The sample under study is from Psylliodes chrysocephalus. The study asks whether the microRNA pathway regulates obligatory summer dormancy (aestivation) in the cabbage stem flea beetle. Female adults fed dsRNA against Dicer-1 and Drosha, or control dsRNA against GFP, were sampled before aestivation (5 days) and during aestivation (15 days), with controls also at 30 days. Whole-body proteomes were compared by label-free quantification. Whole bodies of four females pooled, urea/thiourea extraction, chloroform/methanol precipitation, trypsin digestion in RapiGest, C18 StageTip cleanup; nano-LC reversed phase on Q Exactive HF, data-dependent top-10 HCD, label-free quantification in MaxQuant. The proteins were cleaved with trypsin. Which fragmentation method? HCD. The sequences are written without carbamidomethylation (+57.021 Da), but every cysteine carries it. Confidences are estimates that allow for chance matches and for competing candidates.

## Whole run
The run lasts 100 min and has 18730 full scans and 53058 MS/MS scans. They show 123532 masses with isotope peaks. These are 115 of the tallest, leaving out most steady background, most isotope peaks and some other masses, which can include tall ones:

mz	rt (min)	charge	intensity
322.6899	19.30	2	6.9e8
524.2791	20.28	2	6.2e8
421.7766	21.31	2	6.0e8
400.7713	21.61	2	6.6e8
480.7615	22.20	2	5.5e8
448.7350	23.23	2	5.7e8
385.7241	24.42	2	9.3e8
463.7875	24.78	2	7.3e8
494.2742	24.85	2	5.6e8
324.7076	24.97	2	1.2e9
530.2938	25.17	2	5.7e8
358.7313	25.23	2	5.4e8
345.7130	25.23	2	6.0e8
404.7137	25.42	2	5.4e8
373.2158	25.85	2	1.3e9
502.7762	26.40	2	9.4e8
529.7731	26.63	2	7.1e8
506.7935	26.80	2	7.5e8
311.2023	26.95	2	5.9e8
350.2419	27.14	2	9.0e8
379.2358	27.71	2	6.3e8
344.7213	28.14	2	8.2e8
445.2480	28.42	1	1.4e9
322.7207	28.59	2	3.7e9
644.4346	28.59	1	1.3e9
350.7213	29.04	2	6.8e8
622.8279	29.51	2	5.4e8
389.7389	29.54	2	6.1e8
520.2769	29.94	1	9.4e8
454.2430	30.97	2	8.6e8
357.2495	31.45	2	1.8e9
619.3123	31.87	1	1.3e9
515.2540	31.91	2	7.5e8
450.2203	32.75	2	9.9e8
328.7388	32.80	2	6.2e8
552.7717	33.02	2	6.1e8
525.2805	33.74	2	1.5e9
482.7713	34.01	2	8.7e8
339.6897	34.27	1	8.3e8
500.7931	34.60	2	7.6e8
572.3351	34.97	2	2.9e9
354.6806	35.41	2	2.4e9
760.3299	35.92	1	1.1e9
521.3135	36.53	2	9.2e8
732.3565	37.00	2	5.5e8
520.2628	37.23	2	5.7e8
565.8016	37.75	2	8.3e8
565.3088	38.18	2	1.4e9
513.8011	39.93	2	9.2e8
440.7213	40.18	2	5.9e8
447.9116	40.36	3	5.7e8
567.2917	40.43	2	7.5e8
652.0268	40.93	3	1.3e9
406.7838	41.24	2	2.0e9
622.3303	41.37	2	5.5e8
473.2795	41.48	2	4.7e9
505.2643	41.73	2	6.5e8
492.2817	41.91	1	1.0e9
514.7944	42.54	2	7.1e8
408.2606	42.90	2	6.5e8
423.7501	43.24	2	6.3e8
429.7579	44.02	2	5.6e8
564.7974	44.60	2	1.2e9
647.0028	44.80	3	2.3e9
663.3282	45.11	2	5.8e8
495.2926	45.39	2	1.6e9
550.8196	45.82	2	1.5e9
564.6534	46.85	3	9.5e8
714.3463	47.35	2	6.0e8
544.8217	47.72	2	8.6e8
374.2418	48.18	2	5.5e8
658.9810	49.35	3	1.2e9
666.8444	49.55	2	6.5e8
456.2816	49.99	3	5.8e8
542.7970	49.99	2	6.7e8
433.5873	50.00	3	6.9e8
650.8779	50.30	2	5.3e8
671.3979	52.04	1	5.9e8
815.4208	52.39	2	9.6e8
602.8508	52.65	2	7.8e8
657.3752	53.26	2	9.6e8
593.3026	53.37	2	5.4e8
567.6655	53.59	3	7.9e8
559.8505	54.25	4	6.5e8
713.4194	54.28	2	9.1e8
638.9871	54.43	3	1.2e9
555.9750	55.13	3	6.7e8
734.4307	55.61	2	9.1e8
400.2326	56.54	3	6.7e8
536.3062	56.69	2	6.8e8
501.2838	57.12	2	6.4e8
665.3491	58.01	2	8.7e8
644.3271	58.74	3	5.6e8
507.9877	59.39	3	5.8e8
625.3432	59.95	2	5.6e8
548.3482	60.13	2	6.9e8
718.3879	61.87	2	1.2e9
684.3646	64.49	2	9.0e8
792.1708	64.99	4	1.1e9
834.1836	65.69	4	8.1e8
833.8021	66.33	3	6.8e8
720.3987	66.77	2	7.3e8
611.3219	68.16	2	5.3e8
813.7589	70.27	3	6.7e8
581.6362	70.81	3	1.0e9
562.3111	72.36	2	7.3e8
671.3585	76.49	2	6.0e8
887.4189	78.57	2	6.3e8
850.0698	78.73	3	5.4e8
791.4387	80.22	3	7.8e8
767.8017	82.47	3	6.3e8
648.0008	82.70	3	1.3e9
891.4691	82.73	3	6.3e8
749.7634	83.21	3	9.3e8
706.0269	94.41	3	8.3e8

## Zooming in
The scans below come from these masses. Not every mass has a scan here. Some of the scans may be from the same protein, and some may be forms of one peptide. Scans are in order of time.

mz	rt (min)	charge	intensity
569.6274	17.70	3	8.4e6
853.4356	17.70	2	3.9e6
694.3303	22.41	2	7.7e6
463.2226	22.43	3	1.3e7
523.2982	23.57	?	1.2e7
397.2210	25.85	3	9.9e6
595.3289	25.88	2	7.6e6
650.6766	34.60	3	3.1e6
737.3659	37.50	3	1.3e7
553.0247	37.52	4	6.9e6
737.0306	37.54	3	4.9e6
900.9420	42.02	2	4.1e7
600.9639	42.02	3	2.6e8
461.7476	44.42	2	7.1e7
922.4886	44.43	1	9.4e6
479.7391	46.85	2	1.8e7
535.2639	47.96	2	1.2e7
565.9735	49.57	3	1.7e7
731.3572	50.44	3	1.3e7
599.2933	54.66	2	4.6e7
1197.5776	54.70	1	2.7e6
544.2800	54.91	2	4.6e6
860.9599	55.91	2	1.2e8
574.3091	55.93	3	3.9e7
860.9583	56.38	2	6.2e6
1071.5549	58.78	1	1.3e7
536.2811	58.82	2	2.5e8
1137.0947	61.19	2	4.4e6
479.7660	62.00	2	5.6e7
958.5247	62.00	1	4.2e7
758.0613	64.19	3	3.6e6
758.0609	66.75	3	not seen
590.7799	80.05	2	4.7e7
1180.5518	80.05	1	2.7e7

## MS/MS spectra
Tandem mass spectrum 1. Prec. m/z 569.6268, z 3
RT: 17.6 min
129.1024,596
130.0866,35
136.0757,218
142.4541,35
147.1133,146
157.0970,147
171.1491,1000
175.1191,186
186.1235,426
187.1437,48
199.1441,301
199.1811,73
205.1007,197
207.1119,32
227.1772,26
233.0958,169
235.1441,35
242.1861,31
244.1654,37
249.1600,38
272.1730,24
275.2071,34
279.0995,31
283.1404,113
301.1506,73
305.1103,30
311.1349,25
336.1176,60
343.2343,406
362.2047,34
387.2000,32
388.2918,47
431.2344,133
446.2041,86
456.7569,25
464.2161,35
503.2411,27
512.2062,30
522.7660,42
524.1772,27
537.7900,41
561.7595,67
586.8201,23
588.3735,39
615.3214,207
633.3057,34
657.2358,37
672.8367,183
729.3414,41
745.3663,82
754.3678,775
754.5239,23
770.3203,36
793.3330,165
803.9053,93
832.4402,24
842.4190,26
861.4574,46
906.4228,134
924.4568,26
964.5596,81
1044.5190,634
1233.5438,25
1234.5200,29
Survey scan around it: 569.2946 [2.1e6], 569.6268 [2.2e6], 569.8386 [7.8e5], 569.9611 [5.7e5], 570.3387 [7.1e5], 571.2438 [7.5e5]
Likeliest peptide: VVYDGKPDDEAELKK as its M+1 isotope
Confidence: high, 99%
Other contenders: none close
Annotation:
mz,ion
147.1133,y1 +K
275.2071,y2 +K
388.2918,y3 +L
588.3735,y5 +AE
832.4402,y7 +DE
1044.5190,y9 +PD
522.7660,y9++
586.8201,y10++ +K
615.3214,y11++ +G
672.8367,y12++ +D
754.3678,y13++ +Y
803.9053,y14++ +V
199.1441,b2 +VV
362.2047,b3 +Y
129.1024,y1-H2O
130.0866,y1-NH3
745.3663,y13-H2O++
171.1491,a2
186.1235,internal GK
242.1861,internal LK
279.0995,internal YD
301.1506,internal DGK
336.1176,internal YDG
464.2161,internal YDGK
657.2358,internal PDDEAE
136.0757,Imm-Y

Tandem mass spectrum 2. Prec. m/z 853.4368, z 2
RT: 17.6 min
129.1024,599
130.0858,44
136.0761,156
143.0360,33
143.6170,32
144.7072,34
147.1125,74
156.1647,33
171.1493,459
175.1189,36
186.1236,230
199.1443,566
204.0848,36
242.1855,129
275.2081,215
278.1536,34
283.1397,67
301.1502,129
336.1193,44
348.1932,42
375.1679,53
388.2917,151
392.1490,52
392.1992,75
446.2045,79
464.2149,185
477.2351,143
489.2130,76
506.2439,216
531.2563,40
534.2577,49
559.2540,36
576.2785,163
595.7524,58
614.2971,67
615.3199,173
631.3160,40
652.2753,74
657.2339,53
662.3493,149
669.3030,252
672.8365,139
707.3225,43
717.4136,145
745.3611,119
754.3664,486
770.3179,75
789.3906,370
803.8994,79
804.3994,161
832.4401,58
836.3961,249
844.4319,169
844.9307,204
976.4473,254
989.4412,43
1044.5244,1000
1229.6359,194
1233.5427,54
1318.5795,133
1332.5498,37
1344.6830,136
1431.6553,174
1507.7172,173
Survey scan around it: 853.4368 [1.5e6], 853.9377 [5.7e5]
Likeliest peptide: VVYDGKPDDEAELKK
Confidence: high, 99%
Other contenders: none close
Annotation:
mz,ion
147.1125,y1 +K
275.2081,y2 +K
388.2917,y3 +L
717.4136,y6 +EAE
832.4401,y7 +D
1044.5244,y9 +PD
1229.6359,y11 +GK
615.3199,y11++
672.8365,y12++ +D
1507.7172,y13 +Y
754.3664,y13++
803.8994,y14++ +V
199.1443,b2 +VV
477.2351,b4 +YD
534.2577,b5 +G
662.3493,b6 +K
1318.5795,b12
1431.6553,b13 +L
129.1024,y1-H2O
130.0858,y1-NH3
745.3611,y13-H2O++
707.3225,b13-H2O++
171.1493,a2
844.4319,precursor-H2O++
844.9307,precursor-NH3++
186.1236,internal GK
242.1855,internal LK
301.1502,internal DGK
336.1193,internal YDG
464.2149,internal YDGK
657.2339,internal PDDEAE
136.0761,Imm-Y

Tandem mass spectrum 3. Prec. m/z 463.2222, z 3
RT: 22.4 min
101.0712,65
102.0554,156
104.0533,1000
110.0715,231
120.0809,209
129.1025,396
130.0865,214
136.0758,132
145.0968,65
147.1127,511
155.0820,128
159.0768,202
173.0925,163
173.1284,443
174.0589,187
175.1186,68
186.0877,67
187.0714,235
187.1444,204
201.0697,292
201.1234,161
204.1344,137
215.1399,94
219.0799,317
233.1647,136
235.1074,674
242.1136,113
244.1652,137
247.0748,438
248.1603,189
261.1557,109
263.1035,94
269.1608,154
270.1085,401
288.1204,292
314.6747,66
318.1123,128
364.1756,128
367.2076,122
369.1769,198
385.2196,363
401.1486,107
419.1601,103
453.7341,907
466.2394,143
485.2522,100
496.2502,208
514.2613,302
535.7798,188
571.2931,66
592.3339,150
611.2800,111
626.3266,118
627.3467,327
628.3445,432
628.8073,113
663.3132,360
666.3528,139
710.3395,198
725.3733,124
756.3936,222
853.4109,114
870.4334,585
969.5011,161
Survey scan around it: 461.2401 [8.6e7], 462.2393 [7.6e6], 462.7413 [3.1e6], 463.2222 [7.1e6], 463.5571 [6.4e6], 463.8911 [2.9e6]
Likeliest peptide: MDATVNELEHTK
Confidence: high, 99%
Other contenders: none close
Annotation:
mz,ion
147.1127,y1 +K
248.1603,y2 +T
385.2196,y3 +H
514.2613,y4 +E
627.3467,y5 +L
756.3936,y6 +E
870.4334,y7 +N
969.5011,y8 +V
485.2522,y8++
535.7798,y9++ +T
571.2931,y10++ +A
628.8073,y11++ +D
247.0748,b2 +MD
318.1123,b3 +A
419.1601,b4 +T
129.1025,y1-H2O
130.0865,y1-NH3
367.2076,y3-H2O
496.2502,y4-H2O
853.4109,y7-NH3
401.1486,b4-H2O
219.0799,a2
145.0968,internal AT-CO
155.0820,internal AT-H2O
159.0768,internal DA-CO
173.0925,internal AT
173.1284,internal TV-CO
187.0714,internal DA
201.1234,internal TV
270.1085,internal DAT-H2O
288.1204,internal DAT
102.0554,Imm-E
104.0533,Imm-M
110.0715,Imm-H

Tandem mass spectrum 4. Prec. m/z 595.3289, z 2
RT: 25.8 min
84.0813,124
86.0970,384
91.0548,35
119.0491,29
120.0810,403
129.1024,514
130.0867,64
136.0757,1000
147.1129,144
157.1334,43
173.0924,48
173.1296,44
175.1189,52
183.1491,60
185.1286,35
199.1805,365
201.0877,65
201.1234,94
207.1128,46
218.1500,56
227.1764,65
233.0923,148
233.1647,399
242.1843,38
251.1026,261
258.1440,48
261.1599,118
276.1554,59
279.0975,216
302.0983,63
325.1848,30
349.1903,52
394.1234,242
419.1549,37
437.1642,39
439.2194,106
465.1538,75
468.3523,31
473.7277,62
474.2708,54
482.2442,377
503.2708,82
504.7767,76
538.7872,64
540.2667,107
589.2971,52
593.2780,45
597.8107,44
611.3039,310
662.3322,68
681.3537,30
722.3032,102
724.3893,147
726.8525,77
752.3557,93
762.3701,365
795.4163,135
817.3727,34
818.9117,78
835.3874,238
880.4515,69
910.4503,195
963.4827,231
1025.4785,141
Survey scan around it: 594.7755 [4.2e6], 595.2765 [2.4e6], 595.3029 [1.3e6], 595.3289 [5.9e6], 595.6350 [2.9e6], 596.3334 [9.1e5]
Likeliest peptide: LIKLEEDMAK
Confidence: high, 99%
Other contenders: none close
Annotation:
mz,ion
147.1129,y1 +K
218.1500,y2 +A
349.1903,y3 +M
722.3032,y6 +EED
835.3874,y7 +L
963.4827,y8 +K
482.2442,y8++
538.7872,y9++ +I
227.1764,b2 +LI
468.3523,b4 +KL
129.1024,y1-H2O
130.0867,y1-NH3
201.1234,y2-NH3
817.3727,y7-H2O
473.7277,y8-NH3++
199.1805,a2
84.0813,Imm-K-NH3
86.0970,Imm-L/I
Looks chimeric with: YDDAIATYEK, charge 2, m/z 594.78; its peaks: y2 276.1554, b2 279.0975, b3 394.1234, y3 439.2194, y4 540.2667, y5 611.3039, y6 724.3893, y8 910.4503, y9 1025.4785

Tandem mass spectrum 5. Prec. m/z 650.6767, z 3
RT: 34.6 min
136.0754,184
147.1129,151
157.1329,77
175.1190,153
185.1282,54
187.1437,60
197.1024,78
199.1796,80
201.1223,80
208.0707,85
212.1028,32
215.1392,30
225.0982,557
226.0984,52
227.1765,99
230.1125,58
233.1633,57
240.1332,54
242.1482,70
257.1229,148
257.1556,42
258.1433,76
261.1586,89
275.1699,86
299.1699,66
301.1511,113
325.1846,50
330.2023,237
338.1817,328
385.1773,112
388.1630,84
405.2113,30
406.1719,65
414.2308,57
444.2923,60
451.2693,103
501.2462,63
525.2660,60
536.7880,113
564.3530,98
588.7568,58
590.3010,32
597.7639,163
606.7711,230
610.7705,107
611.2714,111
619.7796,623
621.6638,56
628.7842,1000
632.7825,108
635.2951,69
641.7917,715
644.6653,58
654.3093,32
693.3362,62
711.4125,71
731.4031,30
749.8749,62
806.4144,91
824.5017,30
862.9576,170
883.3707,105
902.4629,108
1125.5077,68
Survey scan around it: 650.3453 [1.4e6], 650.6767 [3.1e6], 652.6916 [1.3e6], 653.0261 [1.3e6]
Likeliest peptide: SHLLLFLNKNDESYQK as its M+1 isotope
Confidence: high, 99%
Other contenders: none close
Annotation:
mz,ion
147.1129,y1 +K
275.1699,y2 +Q
525.2660,y4 +SY
654.3093,y5 +E
385.1773,y6++ +D
883.3707,y7 +N
1125.5077,y9 +NK
693.3362,y11++ +FL
749.8749,y12++ +L
806.4144,y13++ +L
862.9576,y14++ +L
225.0982,b2 +SH
338.1817,b3 +L
451.2693,b4 +L
564.3530,b5 +L
711.4125,b6 +F
824.5017,b7 +L
258.1433,y2-NH3
197.1024,a2
644.6653,precursor-NH3+++
136.0754,Imm-Y

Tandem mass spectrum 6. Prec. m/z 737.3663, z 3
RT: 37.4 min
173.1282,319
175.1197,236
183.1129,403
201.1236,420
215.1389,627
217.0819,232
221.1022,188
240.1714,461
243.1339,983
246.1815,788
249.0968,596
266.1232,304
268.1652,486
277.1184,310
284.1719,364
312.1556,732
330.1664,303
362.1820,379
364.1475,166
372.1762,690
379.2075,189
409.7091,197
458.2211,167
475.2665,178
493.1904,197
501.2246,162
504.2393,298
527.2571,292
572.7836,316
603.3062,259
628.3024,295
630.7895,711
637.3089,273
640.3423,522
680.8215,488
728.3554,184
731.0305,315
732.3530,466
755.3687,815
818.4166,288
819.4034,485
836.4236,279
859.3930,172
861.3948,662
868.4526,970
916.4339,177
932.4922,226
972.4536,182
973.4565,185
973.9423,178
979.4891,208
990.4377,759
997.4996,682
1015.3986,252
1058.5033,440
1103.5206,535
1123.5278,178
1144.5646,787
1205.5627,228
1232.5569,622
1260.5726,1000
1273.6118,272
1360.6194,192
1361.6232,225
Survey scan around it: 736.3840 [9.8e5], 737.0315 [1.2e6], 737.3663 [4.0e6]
Likeliest peptide: QHLLSQELPEDWDKEDVK as its M+1 isotope
Confidence: fairly high, 85%
Other contenders: something unlisted (very low, 15%)
Annotation:
mz,ion
246.1815,y2 +VK
1260.5726,y10
630.7895,y10++
859.3930,y14++
266.1232,b2 +QH
379.2075,b3 +L
836.4236,b7
249.0968,b2-NH3
362.1820,b3-NH3
818.4166,b7-H2O
819.4034,b7-NH3
409.7091,b7-H2O++
932.4922,b8-NH3
1273.6118,b11-NH3
637.3089,b11-NH3++
916.4339,b15-NH3++
973.4565,b16-H2O++
973.9423,b16-NH3++
731.0305,precursor-H2O+++
458.2211,internal LSQE

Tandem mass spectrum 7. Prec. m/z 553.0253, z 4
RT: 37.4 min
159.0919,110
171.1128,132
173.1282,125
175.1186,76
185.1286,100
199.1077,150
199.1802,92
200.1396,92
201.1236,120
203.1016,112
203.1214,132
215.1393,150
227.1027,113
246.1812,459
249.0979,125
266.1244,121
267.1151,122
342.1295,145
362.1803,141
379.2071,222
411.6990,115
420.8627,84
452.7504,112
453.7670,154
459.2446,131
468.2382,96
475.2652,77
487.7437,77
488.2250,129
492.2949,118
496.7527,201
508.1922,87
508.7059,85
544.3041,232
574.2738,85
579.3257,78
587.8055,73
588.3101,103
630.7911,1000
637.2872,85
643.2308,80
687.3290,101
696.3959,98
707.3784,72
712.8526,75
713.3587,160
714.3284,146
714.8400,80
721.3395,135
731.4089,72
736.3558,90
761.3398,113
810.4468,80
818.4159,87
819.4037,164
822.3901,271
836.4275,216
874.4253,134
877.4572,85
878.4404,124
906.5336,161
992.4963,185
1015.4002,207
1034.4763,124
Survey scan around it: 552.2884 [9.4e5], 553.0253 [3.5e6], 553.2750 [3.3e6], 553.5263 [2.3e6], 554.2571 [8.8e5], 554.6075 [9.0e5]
Likeliest peptide: QHLLSQELPEDWDKEDVK
Confidence: high, 99%
Other contenders: none close
Annotation:
mz,ion
246.1812,y2 +VK
1034.4763,y8
630.7911,y10++ +PE
420.8627,y10+++
687.3290,y11++ +L
266.1244,b2 +QH
379.2071,b3 +L
492.2949,b4 +L
579.3257,b5 +S
707.3784,b6 +Q
836.4275,b7 +E
475.2652,b8++ +L
588.3101,b10++ +PE
249.0979,b2-NH3
362.1803,b3-NH3
818.4159,b7-H2O
819.4037,b7-NH3
342.1295,internal PED
643.2308,internal PEDWD
159.0919,Imm-W

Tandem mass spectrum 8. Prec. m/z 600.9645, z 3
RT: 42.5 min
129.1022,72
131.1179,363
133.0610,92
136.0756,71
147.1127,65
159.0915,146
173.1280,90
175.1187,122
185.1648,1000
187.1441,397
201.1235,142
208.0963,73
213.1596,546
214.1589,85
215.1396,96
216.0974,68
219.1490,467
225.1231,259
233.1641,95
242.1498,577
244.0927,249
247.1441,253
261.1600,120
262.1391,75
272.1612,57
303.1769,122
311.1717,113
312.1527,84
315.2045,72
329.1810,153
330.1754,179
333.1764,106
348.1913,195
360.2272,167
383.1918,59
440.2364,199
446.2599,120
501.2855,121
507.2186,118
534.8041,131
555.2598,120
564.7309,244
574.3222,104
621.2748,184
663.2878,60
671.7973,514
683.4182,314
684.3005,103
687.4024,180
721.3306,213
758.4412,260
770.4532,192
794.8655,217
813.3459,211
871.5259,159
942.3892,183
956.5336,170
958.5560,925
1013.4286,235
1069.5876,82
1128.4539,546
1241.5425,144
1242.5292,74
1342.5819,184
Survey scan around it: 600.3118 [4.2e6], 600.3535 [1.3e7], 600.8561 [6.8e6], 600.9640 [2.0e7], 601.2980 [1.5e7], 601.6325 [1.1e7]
Likeliest peptide: VLFVTIDAEEEDHQR
Confidence: high, 99%
Other contenders: none close
Annotation:
mz,ion
175.1187,y1 +R
303.1769,y2 +Q
440.2364,y3 +H
555.2598,y4 +D
684.3005,y5 +E
813.3459,y6 +E
942.3892,y7 +E
1013.4286,y8 +A
507.2186,y8++
1128.4539,y9 +D
564.7309,y9++
1241.5425,y10 +I
621.2748,y10++
1342.5819,y11 +T
671.7973,y11++
721.3306,y12++ +V
794.8655,y13++ +F
213.1596,b2 +VL
360.2272,b3 +F
663.2878,y11-NH3++
185.1648,a2
173.1280,internal VT-CO
187.1441,internal TI-CO
201.1235,internal VT
215.1396,internal TI
219.1490,internal FV-CO
233.1641,internal LF-CO
247.1441,internal FV
261.1600,internal LF
348.1913,internal FVT

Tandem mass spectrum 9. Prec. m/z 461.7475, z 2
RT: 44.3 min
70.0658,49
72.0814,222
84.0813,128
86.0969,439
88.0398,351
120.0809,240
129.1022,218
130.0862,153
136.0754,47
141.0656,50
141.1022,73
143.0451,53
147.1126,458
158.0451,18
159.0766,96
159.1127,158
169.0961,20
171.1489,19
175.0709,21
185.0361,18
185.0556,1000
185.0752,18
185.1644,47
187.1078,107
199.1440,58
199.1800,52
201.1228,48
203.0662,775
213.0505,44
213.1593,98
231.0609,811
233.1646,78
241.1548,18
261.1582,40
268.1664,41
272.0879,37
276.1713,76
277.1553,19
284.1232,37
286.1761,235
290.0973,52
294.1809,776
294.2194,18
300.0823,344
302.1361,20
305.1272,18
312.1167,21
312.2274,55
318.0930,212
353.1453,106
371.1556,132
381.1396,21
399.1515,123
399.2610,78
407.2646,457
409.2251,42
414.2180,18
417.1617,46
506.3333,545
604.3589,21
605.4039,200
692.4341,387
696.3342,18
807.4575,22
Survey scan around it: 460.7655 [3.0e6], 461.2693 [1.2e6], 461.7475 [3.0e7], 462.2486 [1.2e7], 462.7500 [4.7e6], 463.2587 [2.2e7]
Likeliest peptide: DDSVVLFK
Confidence: high, 99%
Other contenders: none close
Annotation:
mz,ion
147.1126,y1 +K
294.1809,y2 +F
407.2646,y3 +L
506.3333,y4 +V
605.4039,y5 +V
692.4341,y6 +S
807.4575,y7 +D
231.0609,b2 +DD
318.0930,b3 +S
417.1617,b4 +V
129.1022,y1-H2O
130.0862,y1-NH3
276.1713,y2-H2O
277.1553,y2-NH3
213.0505,b2-H2O
300.0823,b3-H2O
399.1515,b4-H2O
88.0398,a1
203.0662,a2
290.0973,a3
159.1127,internal SV-CO
169.0961,internal SV-H2O
171.1489,internal VV-CO
185.1644,internal VL-CO
187.1078,internal SV
199.1440,internal VV
213.1593,internal VL
233.1646,internal LF-CO
261.1582,internal LF
268.1664,internal SVV-H2O
284.1232,internal DSV-H2O
286.1761,internal SVV
302.1361,internal DSV
312.2274,internal VVL
399.2610,internal SVVL
72.0814,Imm-V
84.0813,Imm-K-NH3
86.0969,Imm-L/I
120.0809,Imm-F

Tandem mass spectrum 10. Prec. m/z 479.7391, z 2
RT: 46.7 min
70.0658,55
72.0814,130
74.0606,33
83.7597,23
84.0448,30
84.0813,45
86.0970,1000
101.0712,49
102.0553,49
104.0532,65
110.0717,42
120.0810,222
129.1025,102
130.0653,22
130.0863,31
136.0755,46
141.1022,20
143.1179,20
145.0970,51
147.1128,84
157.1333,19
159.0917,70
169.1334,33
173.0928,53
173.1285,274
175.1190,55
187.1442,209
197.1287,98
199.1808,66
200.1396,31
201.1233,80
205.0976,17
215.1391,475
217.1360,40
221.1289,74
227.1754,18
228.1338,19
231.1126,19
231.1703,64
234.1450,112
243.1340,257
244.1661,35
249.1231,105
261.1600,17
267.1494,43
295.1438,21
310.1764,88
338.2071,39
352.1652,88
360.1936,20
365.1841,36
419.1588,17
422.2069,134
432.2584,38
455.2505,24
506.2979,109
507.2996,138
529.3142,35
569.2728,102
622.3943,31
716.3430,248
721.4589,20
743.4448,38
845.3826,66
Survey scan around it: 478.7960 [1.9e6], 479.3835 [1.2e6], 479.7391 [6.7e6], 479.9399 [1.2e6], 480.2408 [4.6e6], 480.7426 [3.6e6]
Likeliest peptide: LEFFGMSK
Confidence: high, 99%
Other contenders: none close
Annotation:
mz,ion
147.1128,y1 +K
234.1450,y2 +S
365.1841,y3 +M
422.2069,y4 +G
569.2728,y5 +F
716.3430,y6 +F
845.3826,y7 +E
243.1340,b2 +LE
129.1025,y1-H2O
130.0863,y1-NH3
215.1391,a2
205.0976,internal FG
267.1494,internal FF-CO
295.1438,internal FF
352.1652,internal FFG
84.0448,Imm-E-H2O
84.0813,Imm-K-NH3
86.0970,Imm-L/I
102.0553,Imm-E
104.0532,Imm-M
120.0810,Imm-F

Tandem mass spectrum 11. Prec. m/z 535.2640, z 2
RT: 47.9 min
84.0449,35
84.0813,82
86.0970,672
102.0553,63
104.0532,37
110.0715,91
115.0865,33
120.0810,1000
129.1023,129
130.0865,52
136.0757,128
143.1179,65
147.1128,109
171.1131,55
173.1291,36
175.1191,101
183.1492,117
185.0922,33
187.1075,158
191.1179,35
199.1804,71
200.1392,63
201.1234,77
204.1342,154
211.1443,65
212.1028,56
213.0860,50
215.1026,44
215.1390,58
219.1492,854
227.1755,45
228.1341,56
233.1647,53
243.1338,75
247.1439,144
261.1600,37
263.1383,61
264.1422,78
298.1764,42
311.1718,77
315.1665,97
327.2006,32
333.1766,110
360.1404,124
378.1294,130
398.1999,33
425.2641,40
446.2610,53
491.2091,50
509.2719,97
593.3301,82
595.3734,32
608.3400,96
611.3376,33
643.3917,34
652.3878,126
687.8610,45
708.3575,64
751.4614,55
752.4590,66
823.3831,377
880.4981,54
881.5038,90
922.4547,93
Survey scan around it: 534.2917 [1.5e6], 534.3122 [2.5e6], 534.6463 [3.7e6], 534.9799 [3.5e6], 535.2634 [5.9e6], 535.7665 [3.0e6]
Likeliest peptide: FVDDFLEGK
Confidence: high, 99%
Other contenders: none close
Annotation:
mz,ion
147.1128,y1 +K
204.1342,y2 +G
333.1766,y3 +E
446.2610,y4 +L
593.3301,y5 +F
708.3575,y6 +D
823.3831,y7 +D
922.4547,y8 +V
247.1439,b2 +FV
129.1023,y1-H2O
130.0865,y1-NH3
187.1075,y2-NH3
315.1665,y3-H2O
219.1492,a2
215.1026,internal VD
215.1390,internal LE-CO
233.1647,internal FL-CO
243.1338,internal LE
261.1600,internal FL
378.1294,internal DDF
84.0449,Imm-E-H2O
84.0813,Imm-K-NH3
86.0970,Imm-L/I
102.0553,Imm-E
120.0810,Imm-F

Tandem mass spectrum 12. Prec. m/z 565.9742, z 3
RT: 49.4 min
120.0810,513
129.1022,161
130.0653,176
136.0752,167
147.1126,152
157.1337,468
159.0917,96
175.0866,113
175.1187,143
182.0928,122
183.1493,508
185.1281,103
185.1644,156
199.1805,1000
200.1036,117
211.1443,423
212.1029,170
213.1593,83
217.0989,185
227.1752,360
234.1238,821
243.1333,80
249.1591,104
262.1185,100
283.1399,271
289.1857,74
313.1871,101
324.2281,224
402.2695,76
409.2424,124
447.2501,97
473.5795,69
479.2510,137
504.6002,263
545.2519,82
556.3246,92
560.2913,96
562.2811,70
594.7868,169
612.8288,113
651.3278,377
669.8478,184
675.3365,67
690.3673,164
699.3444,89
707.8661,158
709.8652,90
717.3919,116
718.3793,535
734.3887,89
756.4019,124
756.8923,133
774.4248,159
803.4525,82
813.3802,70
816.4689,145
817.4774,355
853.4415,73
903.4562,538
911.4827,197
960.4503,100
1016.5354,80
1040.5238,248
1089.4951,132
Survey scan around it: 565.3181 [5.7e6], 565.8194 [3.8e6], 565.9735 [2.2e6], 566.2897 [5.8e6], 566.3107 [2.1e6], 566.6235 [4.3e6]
Likeliest peptide: ALPLLVEFNHDTAQK
Confidence: high, 99%
Other contenders: none close
Annotation:
mz,ion
147.1126,y1 +K
447.2501,y4 +TAQ
562.2811,y5 +D
699.3444,y6 +H
813.3802,y7 +N
960.4503,y8 +F
1089.4951,y9 +E
545.2519,y9++
594.7868,y10++ +V
651.3278,y11++ +L
707.8661,y12++ +L
756.4019,y13++ +P
504.6002,y13+++
185.1281,b2 +AL
129.1022,y1-H2O
157.1337,a2
560.2913,precursor-NH3+++
324.2281,internal LPL
120.0810,Imm-F

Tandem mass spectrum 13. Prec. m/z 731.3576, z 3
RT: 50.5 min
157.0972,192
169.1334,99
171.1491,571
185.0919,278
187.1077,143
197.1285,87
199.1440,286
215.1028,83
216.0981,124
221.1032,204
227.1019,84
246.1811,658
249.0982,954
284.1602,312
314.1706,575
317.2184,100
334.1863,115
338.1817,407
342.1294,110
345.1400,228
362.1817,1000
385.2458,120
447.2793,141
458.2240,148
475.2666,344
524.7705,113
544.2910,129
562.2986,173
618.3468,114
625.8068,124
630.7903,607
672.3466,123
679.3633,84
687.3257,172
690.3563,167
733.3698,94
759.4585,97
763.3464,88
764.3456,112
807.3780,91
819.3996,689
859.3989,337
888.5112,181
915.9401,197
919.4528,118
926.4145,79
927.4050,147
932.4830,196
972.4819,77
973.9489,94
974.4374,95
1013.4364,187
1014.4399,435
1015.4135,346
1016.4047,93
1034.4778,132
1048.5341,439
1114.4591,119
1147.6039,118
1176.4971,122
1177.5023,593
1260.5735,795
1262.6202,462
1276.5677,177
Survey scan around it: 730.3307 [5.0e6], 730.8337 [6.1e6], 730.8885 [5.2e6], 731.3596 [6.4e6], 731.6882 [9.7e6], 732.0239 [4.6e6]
Compared with scan 7, the neutral mass is about 17.02 Da lighter. The peaks in common include that scan's y2, y8, y10++ and y11++. Moved by the same mass: that scan's b2 to 249.0982, b3 to 362.1817, b4 to 475.2666, b5 to 562.2986, b6 to 690.3563.
Likeliest peptide: [Gln->pyro-Glu]-QHLLSQELPEDWDKEDVK
Confidence: high, 99%
Other contenders: none close
Annotation:
mz,ion
246.1811,y2 +VK
618.3468,y5 +KED
733.3698,y6 +D
919.4528,y7 +W
1034.4778,y8 +D
1260.5735,y10 +PE
630.7903,y10++
687.3257,y11++ +L
859.3989,y14++ +SQE
915.9401,y15++ +L
972.4819,y16++ +L
249.0982,b2 +[Gln->pyro-Glu]-QH
362.1817,b3 +L
475.2666,b4 +L
562.2986,b5 +S
690.3563,b6 +Q
819.3996,b7 +E
932.4830,b8 +L
973.9489,b16++
544.2910,b5-H2O
672.3466,b6-H2O
221.1032,a2
334.1863,a3
187.1077,internal DV-CO
215.1028,internal DV
216.0981,internal SQ
227.1019,internal PE
342.1294,internal PED
345.1400,internal SQE
458.2240,internal LSQE
Looks chimeric with: VVDVCEDTLLAVK, charge 2, m/z 730.89; its peaks: b2 199.1440, b3 314.1706, y3 317.2184, y7 759.4585, y9 1048.5341, y10 1147.6039

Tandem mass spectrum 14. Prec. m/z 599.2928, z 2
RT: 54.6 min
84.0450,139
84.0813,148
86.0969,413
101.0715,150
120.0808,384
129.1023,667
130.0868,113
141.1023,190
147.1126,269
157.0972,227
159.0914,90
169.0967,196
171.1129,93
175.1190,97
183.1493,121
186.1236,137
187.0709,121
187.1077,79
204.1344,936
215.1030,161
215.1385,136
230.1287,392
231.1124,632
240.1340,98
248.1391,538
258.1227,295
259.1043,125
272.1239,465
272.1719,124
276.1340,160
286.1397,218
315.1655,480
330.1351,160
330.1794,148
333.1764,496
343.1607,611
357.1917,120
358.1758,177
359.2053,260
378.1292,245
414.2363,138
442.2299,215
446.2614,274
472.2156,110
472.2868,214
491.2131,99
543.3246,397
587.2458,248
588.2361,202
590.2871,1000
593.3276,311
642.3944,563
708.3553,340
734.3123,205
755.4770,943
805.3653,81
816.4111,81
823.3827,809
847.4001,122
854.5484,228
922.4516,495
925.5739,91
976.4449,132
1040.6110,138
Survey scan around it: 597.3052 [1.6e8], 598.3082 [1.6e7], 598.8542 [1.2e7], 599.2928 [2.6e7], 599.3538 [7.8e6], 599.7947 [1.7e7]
Relative to scan 11, this peptide measures about 128.06 Da heavier. Shared peaks include scan 11's y1, y2, y3, y4, y5, y6, y7 and y8.
Likeliest peptide: QFVDDFLEGK
Confidence: high, 99%
Other contenders: none close
Annotation:
mz,ion
147.1126,y1 +K
204.1344,y2 +G
333.1764,y3 +E
446.2614,y4 +L
593.3276,y5 +F
708.3553,y6 +D
823.3827,y7 +D
922.4516,y8 +V
276.1340,b2 +QF
129.1023,y1-H2O
130.0868,y1-NH3
186.1236,y2-H2O
187.1077,y2-NH3
315.1655,y3-H2O
805.3653,y7-H2O
258.1227,b2-H2O
259.1043,b2-NH3
357.1917,b3-H2O
358.1758,b3-NH3
472.2156,b4-H2O
587.2458,b5-H2O
734.3123,b6-H2O
847.4001,b7-H2O
976.4449,b8-H2O
101.0715,a1
248.1391,a2
590.2871,precursor-H2O++
187.0709,internal EG
215.1030,internal VD
378.1292,internal DDF
491.2131,internal DDFL
84.0450,Imm-E-H2O
84.0813,Imm-K-NH3
86.0969,Imm-L/I
120.0808,Imm-F

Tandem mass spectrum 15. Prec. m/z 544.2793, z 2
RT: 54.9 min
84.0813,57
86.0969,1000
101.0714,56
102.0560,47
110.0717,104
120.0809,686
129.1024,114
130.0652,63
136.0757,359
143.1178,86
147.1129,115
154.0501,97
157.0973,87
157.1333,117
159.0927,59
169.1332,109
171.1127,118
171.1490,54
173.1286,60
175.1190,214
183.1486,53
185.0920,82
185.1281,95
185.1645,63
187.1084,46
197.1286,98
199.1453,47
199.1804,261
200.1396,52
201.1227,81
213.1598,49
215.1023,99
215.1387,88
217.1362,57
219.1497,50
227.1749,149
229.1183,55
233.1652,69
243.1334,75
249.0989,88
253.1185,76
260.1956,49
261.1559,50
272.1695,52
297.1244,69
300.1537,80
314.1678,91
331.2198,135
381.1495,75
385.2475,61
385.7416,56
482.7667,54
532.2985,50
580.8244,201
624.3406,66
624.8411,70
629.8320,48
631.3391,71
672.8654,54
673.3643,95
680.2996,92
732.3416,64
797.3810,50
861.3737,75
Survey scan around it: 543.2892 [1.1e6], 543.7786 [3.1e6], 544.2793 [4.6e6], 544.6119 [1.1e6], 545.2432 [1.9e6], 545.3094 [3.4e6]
Likeliest peptide: ILEFFGM[Oxidation]SK
Confidence: fairly high, 90%
Other contenders: none close
Annotation:
mz,ion
147.1129,y1 +K
732.3416,y6
861.3737,y7 +E
227.1749,b2 +IL
129.1024,y1-H2O
797.3810,y7-CH4SO
199.1804,a2
84.0813,Imm-K-NH3
86.0969,Imm-L/I
102.0560,Imm-E
120.0809,Imm-F

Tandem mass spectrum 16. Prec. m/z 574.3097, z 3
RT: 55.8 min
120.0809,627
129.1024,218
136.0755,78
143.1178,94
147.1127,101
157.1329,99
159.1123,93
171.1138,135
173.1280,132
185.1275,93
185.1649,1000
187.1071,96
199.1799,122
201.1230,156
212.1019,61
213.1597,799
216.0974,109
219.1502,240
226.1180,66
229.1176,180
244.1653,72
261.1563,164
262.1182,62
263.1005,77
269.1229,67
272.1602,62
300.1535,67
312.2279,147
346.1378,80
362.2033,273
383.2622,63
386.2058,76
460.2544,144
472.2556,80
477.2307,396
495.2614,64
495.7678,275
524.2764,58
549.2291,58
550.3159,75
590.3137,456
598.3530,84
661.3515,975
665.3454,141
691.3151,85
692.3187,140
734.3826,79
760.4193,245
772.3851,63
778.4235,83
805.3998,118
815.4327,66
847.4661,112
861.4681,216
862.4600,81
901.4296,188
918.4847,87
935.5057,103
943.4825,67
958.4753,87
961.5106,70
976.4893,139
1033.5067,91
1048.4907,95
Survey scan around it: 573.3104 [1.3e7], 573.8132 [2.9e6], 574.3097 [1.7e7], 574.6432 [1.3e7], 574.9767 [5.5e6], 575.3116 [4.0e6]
Likeliest peptide: VLVATNFDTVALDTNK
Confidence: high, 99%
Other contenders: none close
Annotation:
mz,ion
147.1127,y1 +K
261.1563,y2 +N
362.2033,y3 +T
477.2307,y4 +D
590.3137,y5 +L
661.3515,y6 +A
760.4193,y7 +V
861.4681,y8 +T
976.4893,y9 +D
213.1597,b2 +VL
312.2279,b3 +V
383.2622,b4 +A
598.3530,b6 +TN
129.1024,y1-H2O
958.4753,y9-H2O
943.4825,b9-H2O
185.1649,a2
143.1178,internal VA-CO
157.1329,internal AL-CO
171.1138,internal VA
173.1280,internal TV-CO
185.1275,internal AL
201.1230,internal TV
216.0974,internal TN
229.1176,internal LD
262.1182,internal NF
263.1005,internal FD
272.1602,internal VAT
300.1535,internal ALD
386.2058,internal VATN
120.0809,Imm-F

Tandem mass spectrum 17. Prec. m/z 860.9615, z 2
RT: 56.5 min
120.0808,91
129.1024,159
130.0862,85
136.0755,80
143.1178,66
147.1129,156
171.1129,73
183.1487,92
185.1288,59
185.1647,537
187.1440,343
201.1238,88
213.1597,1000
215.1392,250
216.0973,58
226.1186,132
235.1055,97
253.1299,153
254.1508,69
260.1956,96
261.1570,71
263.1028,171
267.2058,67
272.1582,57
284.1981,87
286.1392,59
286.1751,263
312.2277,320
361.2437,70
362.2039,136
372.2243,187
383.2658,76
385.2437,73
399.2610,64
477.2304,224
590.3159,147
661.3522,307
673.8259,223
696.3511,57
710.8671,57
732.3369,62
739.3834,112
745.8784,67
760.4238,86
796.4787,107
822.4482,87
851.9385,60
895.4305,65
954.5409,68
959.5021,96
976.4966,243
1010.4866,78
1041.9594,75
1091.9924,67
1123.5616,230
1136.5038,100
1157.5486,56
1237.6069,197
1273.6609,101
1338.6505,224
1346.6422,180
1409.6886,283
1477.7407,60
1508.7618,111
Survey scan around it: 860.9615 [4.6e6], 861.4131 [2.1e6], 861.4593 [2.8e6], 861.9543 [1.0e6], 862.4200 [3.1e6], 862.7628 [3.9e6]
The same neutral mass as scan 16, in a different charge state. The peaks in common include scan 16's y1, y2, y3, y4, y5, y6, y7 and y9.
Likeliest peptide: VLVATNFDTVALDTNK
Confidence: high, 99%
Other contenders: none close
Annotation:
mz,ion
147.1129,y1 +K
261.1570,y2 +N
362.2039,y3 +T
477.2304,y4 +D
590.3159,y5 +L
661.3522,y6 +A
760.4238,y7 +V
976.4966,y9 +DT
1123.5616,y10 +F
1237.6069,y11 +N
1338.6505,y12 +T
1409.6886,y13 +A
1508.7618,y14 +V
213.1597,b2 +VL
312.2277,b3 +V
383.2658,b4 +A
129.1024,y1-H2O
130.0862,y1-NH3
696.3511,y13-H2O++
745.8784,y14-H2O++
185.1647,a2
143.1178,internal VA-CO
171.1129,internal VA
185.1288,internal AL
201.1238,internal TV
216.0973,internal TN
235.1055,internal FD-CO
254.1508,internal VAT-H2O
263.1028,internal FD
272.1582,internal VAT
284.1981,internal LVA
385.2437,internal LVAT
120.0808,Imm-F

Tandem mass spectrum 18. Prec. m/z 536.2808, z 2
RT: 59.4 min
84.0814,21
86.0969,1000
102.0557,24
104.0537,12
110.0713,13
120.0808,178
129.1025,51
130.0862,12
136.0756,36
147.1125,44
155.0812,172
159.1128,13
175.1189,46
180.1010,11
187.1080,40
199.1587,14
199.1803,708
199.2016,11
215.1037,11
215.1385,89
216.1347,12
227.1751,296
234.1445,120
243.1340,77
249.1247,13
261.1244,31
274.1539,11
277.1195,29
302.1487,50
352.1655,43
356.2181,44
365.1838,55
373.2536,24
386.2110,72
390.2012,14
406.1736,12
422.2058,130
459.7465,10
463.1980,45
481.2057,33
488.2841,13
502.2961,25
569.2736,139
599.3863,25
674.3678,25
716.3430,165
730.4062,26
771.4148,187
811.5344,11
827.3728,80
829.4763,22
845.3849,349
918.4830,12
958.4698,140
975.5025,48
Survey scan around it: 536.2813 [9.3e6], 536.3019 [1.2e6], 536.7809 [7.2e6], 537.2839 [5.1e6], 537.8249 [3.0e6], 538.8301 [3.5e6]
Compared with scan 15, the neutral mass is about 16.00 Da lighter. Recurring here: scan 15's b2 and y1. Shifted by that mass: scan 15's y6 to 716.3430, y7 to 845.3849.
Likeliest peptide: ILEFFGMSK
Confidence: high, 99%
Other contenders: none close
Annotation:
mz,ion
147.1125,y1 +K
234.1445,y2 +S
365.1838,y3 +M
422.2058,y4 +G
569.2736,y5 +F
716.3430,y6 +F
845.3849,y7 +E
958.4698,y8 +L
227.1751,b2 +IL
356.2181,b3 +E
129.1025,y1-H2O
130.0862,y1-NH3
216.1347,y2-H2O
827.3728,y7-H2O
199.1803,a2
215.1385,internal LE-CO
243.1340,internal LE
249.1247,internal EF-CO
277.1195,internal EF
352.1655,internal FFG
390.2012,internal LEF
481.2057,internal EFFG
84.0814,Imm-K-NH3
86.0969,Imm-L/I
102.0557,Imm-E
104.0537,Imm-M
120.0808,Imm-F

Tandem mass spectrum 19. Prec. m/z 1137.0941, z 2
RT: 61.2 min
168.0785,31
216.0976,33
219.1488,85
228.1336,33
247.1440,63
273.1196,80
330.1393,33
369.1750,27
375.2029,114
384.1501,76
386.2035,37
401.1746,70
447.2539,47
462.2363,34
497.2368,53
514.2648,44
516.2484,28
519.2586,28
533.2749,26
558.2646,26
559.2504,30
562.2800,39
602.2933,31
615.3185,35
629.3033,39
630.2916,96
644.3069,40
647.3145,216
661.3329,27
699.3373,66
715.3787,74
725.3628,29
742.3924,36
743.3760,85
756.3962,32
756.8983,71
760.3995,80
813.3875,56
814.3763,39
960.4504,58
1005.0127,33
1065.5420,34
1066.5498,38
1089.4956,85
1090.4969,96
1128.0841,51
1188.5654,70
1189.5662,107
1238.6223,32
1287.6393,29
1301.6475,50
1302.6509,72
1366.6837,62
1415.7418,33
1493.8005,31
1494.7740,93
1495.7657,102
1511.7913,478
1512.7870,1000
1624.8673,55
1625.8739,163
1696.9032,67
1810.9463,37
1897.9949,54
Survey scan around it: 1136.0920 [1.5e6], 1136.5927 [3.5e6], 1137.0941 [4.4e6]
Likeliest peptide: FVQSNALPLLVEFNHDTAQK as its M+2 isotope
Confidence: high, 99%
Other contenders: none close
Annotation:
mz,ion
447.2539,y4
562.2800,y5 +D
699.3373,y6 +H
813.3875,y7 +N
960.4504,y8 +F
1089.4956,y9 +E
1188.5654,y10 +V
1301.6475,y11 +L
1511.7913,y13 +PL
756.3962,y13++
1624.8673,y14 +L
247.1440,b2 +FV
375.2029,b3 +Q
462.2363,b4 +S
647.3145,b6 +NA
760.3995,b7 +L
558.2646,b5-H2O
559.2504,b5-NH3
629.3033,b6-H2O
630.2916,b6-NH3
742.3924,b7-H2O
743.3760,b7-NH3
219.1488,a2
216.0976,internal QS
228.1336,internal VQ
273.1196,internal SNA
330.1393,internal QSN
386.2035,internal SNAL
401.1746,internal QSNA
756.8983,y13++ 13C
1090.4969,y9 13C
1189.5662,y10 13C
1302.6509,y11 13C
1512.7870,y13 13C
1625.8739,y14 13C

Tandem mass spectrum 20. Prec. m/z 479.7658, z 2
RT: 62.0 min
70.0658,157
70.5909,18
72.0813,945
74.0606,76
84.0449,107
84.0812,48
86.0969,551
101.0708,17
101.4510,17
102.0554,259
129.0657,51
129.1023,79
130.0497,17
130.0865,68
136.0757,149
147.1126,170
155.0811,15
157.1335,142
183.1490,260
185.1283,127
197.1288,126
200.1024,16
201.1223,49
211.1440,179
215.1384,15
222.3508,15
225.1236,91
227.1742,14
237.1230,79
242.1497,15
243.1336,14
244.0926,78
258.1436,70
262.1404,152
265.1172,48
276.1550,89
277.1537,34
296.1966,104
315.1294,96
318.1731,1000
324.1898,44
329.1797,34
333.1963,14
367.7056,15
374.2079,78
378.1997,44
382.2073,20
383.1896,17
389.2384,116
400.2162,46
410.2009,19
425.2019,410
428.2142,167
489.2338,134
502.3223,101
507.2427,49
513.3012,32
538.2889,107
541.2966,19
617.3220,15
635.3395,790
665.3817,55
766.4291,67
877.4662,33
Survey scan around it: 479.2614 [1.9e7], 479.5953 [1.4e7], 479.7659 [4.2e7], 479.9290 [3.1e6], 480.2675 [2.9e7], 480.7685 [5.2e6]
Likeliest peptide: [Gln->pyro-Glu]-QLVPIYDK
Confidence: high, 99%
Other contenders: none close
Annotation:
mz,ion
147.1126,y1 +K
262.1404,y2 +D
425.2019,y3 +Y
538.2889,y4 +I
635.3395,y5 +P
318.1731,y5++
367.7056,y6++ +V
225.1236,b2 +[Gln->pyro-Glu]-QL
324.1898,b3 +V
129.1023,y1-H2O
130.0865,y1-NH3
617.3220,y5-H2O
84.0449,a1
197.1288,a2
296.1966,a3
183.1490,internal PI-CO
211.1440,internal PI
277.1537,internal IY
374.2079,internal PIY
489.2338,internal PIYD
70.0658,Imm-P
72.0813,Imm-V
84.0812,Imm-K-NH3
86.0969,Imm-L/I
101.0708,Imm-Q
136.0757,Imm-Y
Looks chimeric with: LAGADIETYLLEK, charge 3, m/z 479.26; its peaks: b2 185.1283, b3 242.1497, y2 276.1550, y3 389.2384, b5 428.2142, y4 502.3223, b6 541.2966, y5 665.3817, y6 766.4291

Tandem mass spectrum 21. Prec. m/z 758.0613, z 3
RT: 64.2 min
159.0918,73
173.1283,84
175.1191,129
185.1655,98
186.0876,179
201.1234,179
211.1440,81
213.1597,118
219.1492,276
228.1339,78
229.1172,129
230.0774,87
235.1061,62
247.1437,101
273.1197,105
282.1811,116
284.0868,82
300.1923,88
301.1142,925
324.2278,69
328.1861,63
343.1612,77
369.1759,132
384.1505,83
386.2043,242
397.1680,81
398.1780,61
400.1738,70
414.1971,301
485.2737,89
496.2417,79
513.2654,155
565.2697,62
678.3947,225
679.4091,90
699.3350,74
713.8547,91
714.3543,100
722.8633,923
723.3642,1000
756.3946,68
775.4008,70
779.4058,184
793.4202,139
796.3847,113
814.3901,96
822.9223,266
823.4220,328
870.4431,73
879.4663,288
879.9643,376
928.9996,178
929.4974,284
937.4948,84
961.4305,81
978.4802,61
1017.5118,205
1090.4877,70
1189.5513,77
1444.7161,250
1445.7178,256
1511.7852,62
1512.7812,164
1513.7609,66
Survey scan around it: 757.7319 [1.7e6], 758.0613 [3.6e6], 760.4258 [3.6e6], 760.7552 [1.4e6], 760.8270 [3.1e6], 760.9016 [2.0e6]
Likeliest peptide: FVQSNALPLLVEFN[Deamidated]HDTAQK
Confidence: low, 55%
Other contenders: something unlisted (low, 45%)
Annotation:
mz,ion
699.3350,y6
961.4305,y8 +FN[Deamidated]
1090.4877,y9 +E
1189.5513,y10 +V
1512.7812,y13 +PLL
247.1437,b2 +FV
219.1492,a2

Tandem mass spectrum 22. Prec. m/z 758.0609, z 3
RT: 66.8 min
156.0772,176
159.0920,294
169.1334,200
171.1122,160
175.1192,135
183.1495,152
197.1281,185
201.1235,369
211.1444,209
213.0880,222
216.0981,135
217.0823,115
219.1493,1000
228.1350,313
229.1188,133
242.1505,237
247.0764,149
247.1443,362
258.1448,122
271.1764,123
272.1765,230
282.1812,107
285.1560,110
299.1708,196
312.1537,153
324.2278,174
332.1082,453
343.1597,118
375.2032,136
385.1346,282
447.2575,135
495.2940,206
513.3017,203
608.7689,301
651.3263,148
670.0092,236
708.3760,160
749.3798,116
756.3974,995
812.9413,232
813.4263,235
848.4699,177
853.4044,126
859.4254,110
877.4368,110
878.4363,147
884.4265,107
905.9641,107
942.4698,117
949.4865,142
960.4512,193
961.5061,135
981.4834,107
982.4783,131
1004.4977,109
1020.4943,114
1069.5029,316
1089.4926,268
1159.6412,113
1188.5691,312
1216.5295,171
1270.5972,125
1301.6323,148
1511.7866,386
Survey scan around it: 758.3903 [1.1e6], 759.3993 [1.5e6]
Against scan 12, this peptide measures about 576.26 Da heavier. Shared peaks include that scan's y4, y8, y9, y11++ and y13++.
Likeliest peptide: FVQSN[Deamidated]ALPLLVEFNHDTAQK
Confidence: fairly high, 90%
Other contenders: none close
Annotation:
mz,ion
447.2575,y4
960.4512,y8
1089.4926,y9 +E
1188.5691,y10 +V
1301.6323,y11 +L
651.3263,y11++
1511.7866,y13 +PL
756.3974,y13++
812.9413,y14++ +L
848.4699,y15++ +A
905.9641,y16++ +N[Deamidated]
949.4865,y17++ +S
247.1443,b2 +FV
375.2032,b3 +Q
258.1448,y2-NH3
1004.4977,y18-H2O++
219.1493,a2
282.1812,internal ALP
324.2278,internal LPL

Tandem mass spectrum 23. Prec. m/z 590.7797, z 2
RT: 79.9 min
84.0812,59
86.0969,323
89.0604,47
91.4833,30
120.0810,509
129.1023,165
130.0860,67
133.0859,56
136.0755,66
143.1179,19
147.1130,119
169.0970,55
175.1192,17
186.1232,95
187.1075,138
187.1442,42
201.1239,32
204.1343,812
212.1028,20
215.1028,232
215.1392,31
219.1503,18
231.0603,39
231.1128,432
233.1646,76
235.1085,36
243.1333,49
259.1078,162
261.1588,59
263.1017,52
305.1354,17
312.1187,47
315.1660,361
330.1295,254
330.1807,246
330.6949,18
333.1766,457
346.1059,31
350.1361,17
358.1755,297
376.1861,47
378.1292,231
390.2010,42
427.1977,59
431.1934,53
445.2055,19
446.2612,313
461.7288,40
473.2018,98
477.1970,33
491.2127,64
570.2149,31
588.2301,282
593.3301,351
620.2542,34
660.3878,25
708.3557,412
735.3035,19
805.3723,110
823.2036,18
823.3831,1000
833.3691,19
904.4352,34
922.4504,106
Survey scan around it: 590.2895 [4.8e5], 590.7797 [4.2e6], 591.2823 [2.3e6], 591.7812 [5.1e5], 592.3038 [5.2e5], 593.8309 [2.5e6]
Compared with scan 14, the neutral mass is about 17.03 Da lighter. Shared peaks include that scan's y1, y2, y3, y4, y5, y6, y7 and y8. Shifted by that mass: scan 14's b2 to 259.1078.
Likeliest peptide: [Gln->pyro-Glu]-QFVDDFLEGK
Confidence: high, 99%
Other contenders: none close
Annotation:
mz,ion
147.1130,y1 +K
204.1343,y2 +G
333.1766,y3 +E
446.2612,y4 +L
593.3301,y5 +F
708.3557,y6 +D
823.3831,y7 +D
922.4504,y8 +V
461.7288,y8++
259.1078,b2 +[Gln->pyro-Glu]-QF
358.1755,b3 +V
473.2018,b4 +D
588.2301,b5 +D
735.3035,b6 +F
129.1023,y1-H2O
130.0860,y1-NH3
186.1232,y2-H2O
187.1075,y2-NH3
315.1660,y3-H2O
805.3723,y7-H2O
904.4352,y8-H2O
570.2149,b5-H2O
231.1128,a2
330.1807,a3
445.2055,a4
215.1028,internal VD
215.1392,internal LE-CO
231.0603,internal DD
233.1646,internal FL-CO
235.1085,internal DF-CO
243.1333,internal LE
261.1588,internal FL
263.1017,internal DF
330.1295,internal VDD
376.1861,internal DFL
378.1292,internal DDF
390.2010,internal FLE
477.1970,internal FVDD
491.2127,internal DDFL
84.0812,Imm-K-NH3
86.0969,Imm-L/I
120.0810,Imm-F

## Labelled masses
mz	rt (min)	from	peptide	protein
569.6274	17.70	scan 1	VVYDGKPDDEAELKK as its M+1 isotope	Protein disulfide-isomerase (A0A9P0GF67)
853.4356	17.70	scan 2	VVYDGKPDDEAELKK	Protein disulfide-isomerase (A0A9P0GF67)
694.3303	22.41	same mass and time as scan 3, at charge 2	MDATVNELEHTK	Protein disulfide-isomerase (A0A9P0GF67)
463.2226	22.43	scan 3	MDATVNELEHTK	Protein disulfide-isomerase (A0A9P0GF67)
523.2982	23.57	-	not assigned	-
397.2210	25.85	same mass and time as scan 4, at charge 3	LIKLEEDMAK	Protein disulfide-isomerase (A0A9P0GF67)
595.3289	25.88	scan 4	LIKLEEDMAK	Protein disulfide-isomerase (A0A9P0GF67)
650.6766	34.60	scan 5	SHLLLFLNKNDESYQK as its M+1 isotope	Protein disulfide-isomerase (A0A9P0GF67)
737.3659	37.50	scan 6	QHLLSQELPEDWDKEDVK as its M+1 isotope	Protein disulfide-isomerase (A0A9P0GF67)
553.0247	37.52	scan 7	QHLLSQELPEDWDKEDVK	Protein disulfide-isomerase (A0A9P0GF67)
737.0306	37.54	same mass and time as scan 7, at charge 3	QHLLSQELPEDWDKEDVK	Protein disulfide-isomerase (A0A9P0GF67)
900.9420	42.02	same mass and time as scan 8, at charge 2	VLFVTIDAEEEDHQR	Protein disulfide-isomerase (A0A9P0GF67)
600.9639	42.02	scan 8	VLFVTIDAEEEDHQR	Protein disulfide-isomerase (A0A9P0GF67)
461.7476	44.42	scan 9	DDSVVLFK	Protein disulfide-isomerase (A0A9P0GF67)
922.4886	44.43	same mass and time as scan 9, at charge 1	DDSVVLFK	Protein disulfide-isomerase (A0A9P0GF67)
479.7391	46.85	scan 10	LEFFGMSK	Protein disulfide-isomerase (A0A9P0GF67)
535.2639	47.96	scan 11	FVDDFLEGK	Protein disulfide-isomerase (A0A9P0GF67)
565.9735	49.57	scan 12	ALPLLVEFNHDTAQK	Protein disulfide-isomerase (A0A9P0GF67)
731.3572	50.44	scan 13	[Gln->pyro-Glu]-QHLLSQELPEDWDKEDVK	Protein disulfide-isomerase (A0A9P0GF67)
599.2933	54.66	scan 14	QFVDDFLEGK	Protein disulfide-isomerase (A0A9P0GF67)
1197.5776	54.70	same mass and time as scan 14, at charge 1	QFVDDFLEGK	Protein disulfide-isomerase (A0A9P0GF67)
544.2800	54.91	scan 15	ILEFFGM[Oxidation]SK	Protein disulfide-isomerase (A0A9P0GF67)
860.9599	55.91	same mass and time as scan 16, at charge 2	VLVATNFDTVALDTNK	Protein disulfide-isomerase (A0A9P0GF67)
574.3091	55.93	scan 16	VLVATNFDTVALDTNK	Protein disulfide-isomerase (A0A9P0GF67)
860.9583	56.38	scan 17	VLVATNFDTVALDTNK	Protein disulfide-isomerase (A0A9P0GF67)
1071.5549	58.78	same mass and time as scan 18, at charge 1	ILEFFGMSK	Protein disulfide-isomerase (A0A9P0GF67)
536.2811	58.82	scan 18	ILEFFGMSK	Protein disulfide-isomerase (A0A9P0GF67)
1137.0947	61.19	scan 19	FVQSNALPLLVEFNHDTAQK as its M+2 isotope	Protein disulfide-isomerase (A0A9P0GF67)
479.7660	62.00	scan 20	[Gln->pyro-Glu]-QLVPIYDK	Protein disulfide-isomerase (A0A9P0GF67)
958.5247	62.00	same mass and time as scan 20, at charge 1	[Gln->pyro-Glu]-QLVPIYDK	Protein disulfide-isomerase (A0A9P0GF67)
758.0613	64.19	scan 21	FVQSNALPLLVEFN[Deamidated]HDTAQK (uncertain)	Protein disulfide-isomerase (A0A9P0GF67), if the peptide is right
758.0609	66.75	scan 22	FVQSN[Deamidated]ALPLLVEFNHDTAQK	Protein disulfide-isomerase (A0A9P0GF67)
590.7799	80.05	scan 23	[Gln->pyro-Glu]-QFVDDFLEGK	Protein disulfide-isomerase (A0A9P0GF67)
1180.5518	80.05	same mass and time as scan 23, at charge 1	[Gln->pyro-Glu]-QFVDDFLEGK	Protein disulfide-isomerase (A0A9P0GF67)

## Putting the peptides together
- Scans 1, 2, 3, 4, 5, 6, 7, 8, 9, 10, 11, 12, 13, 14, 15, 16, 17, 18, 19, 20, 22 and 23: 15 peptides of Protein disulfide-isomerase (PSYICH_LOCUS9341, A0A9P0GF67). These scans cover residues 200-207, 214-248, 256-271, 287-310, 318-327, 342-351, 354-387, 403-410 and 426-437 of its 498 residues. Scan 21 may belong here too.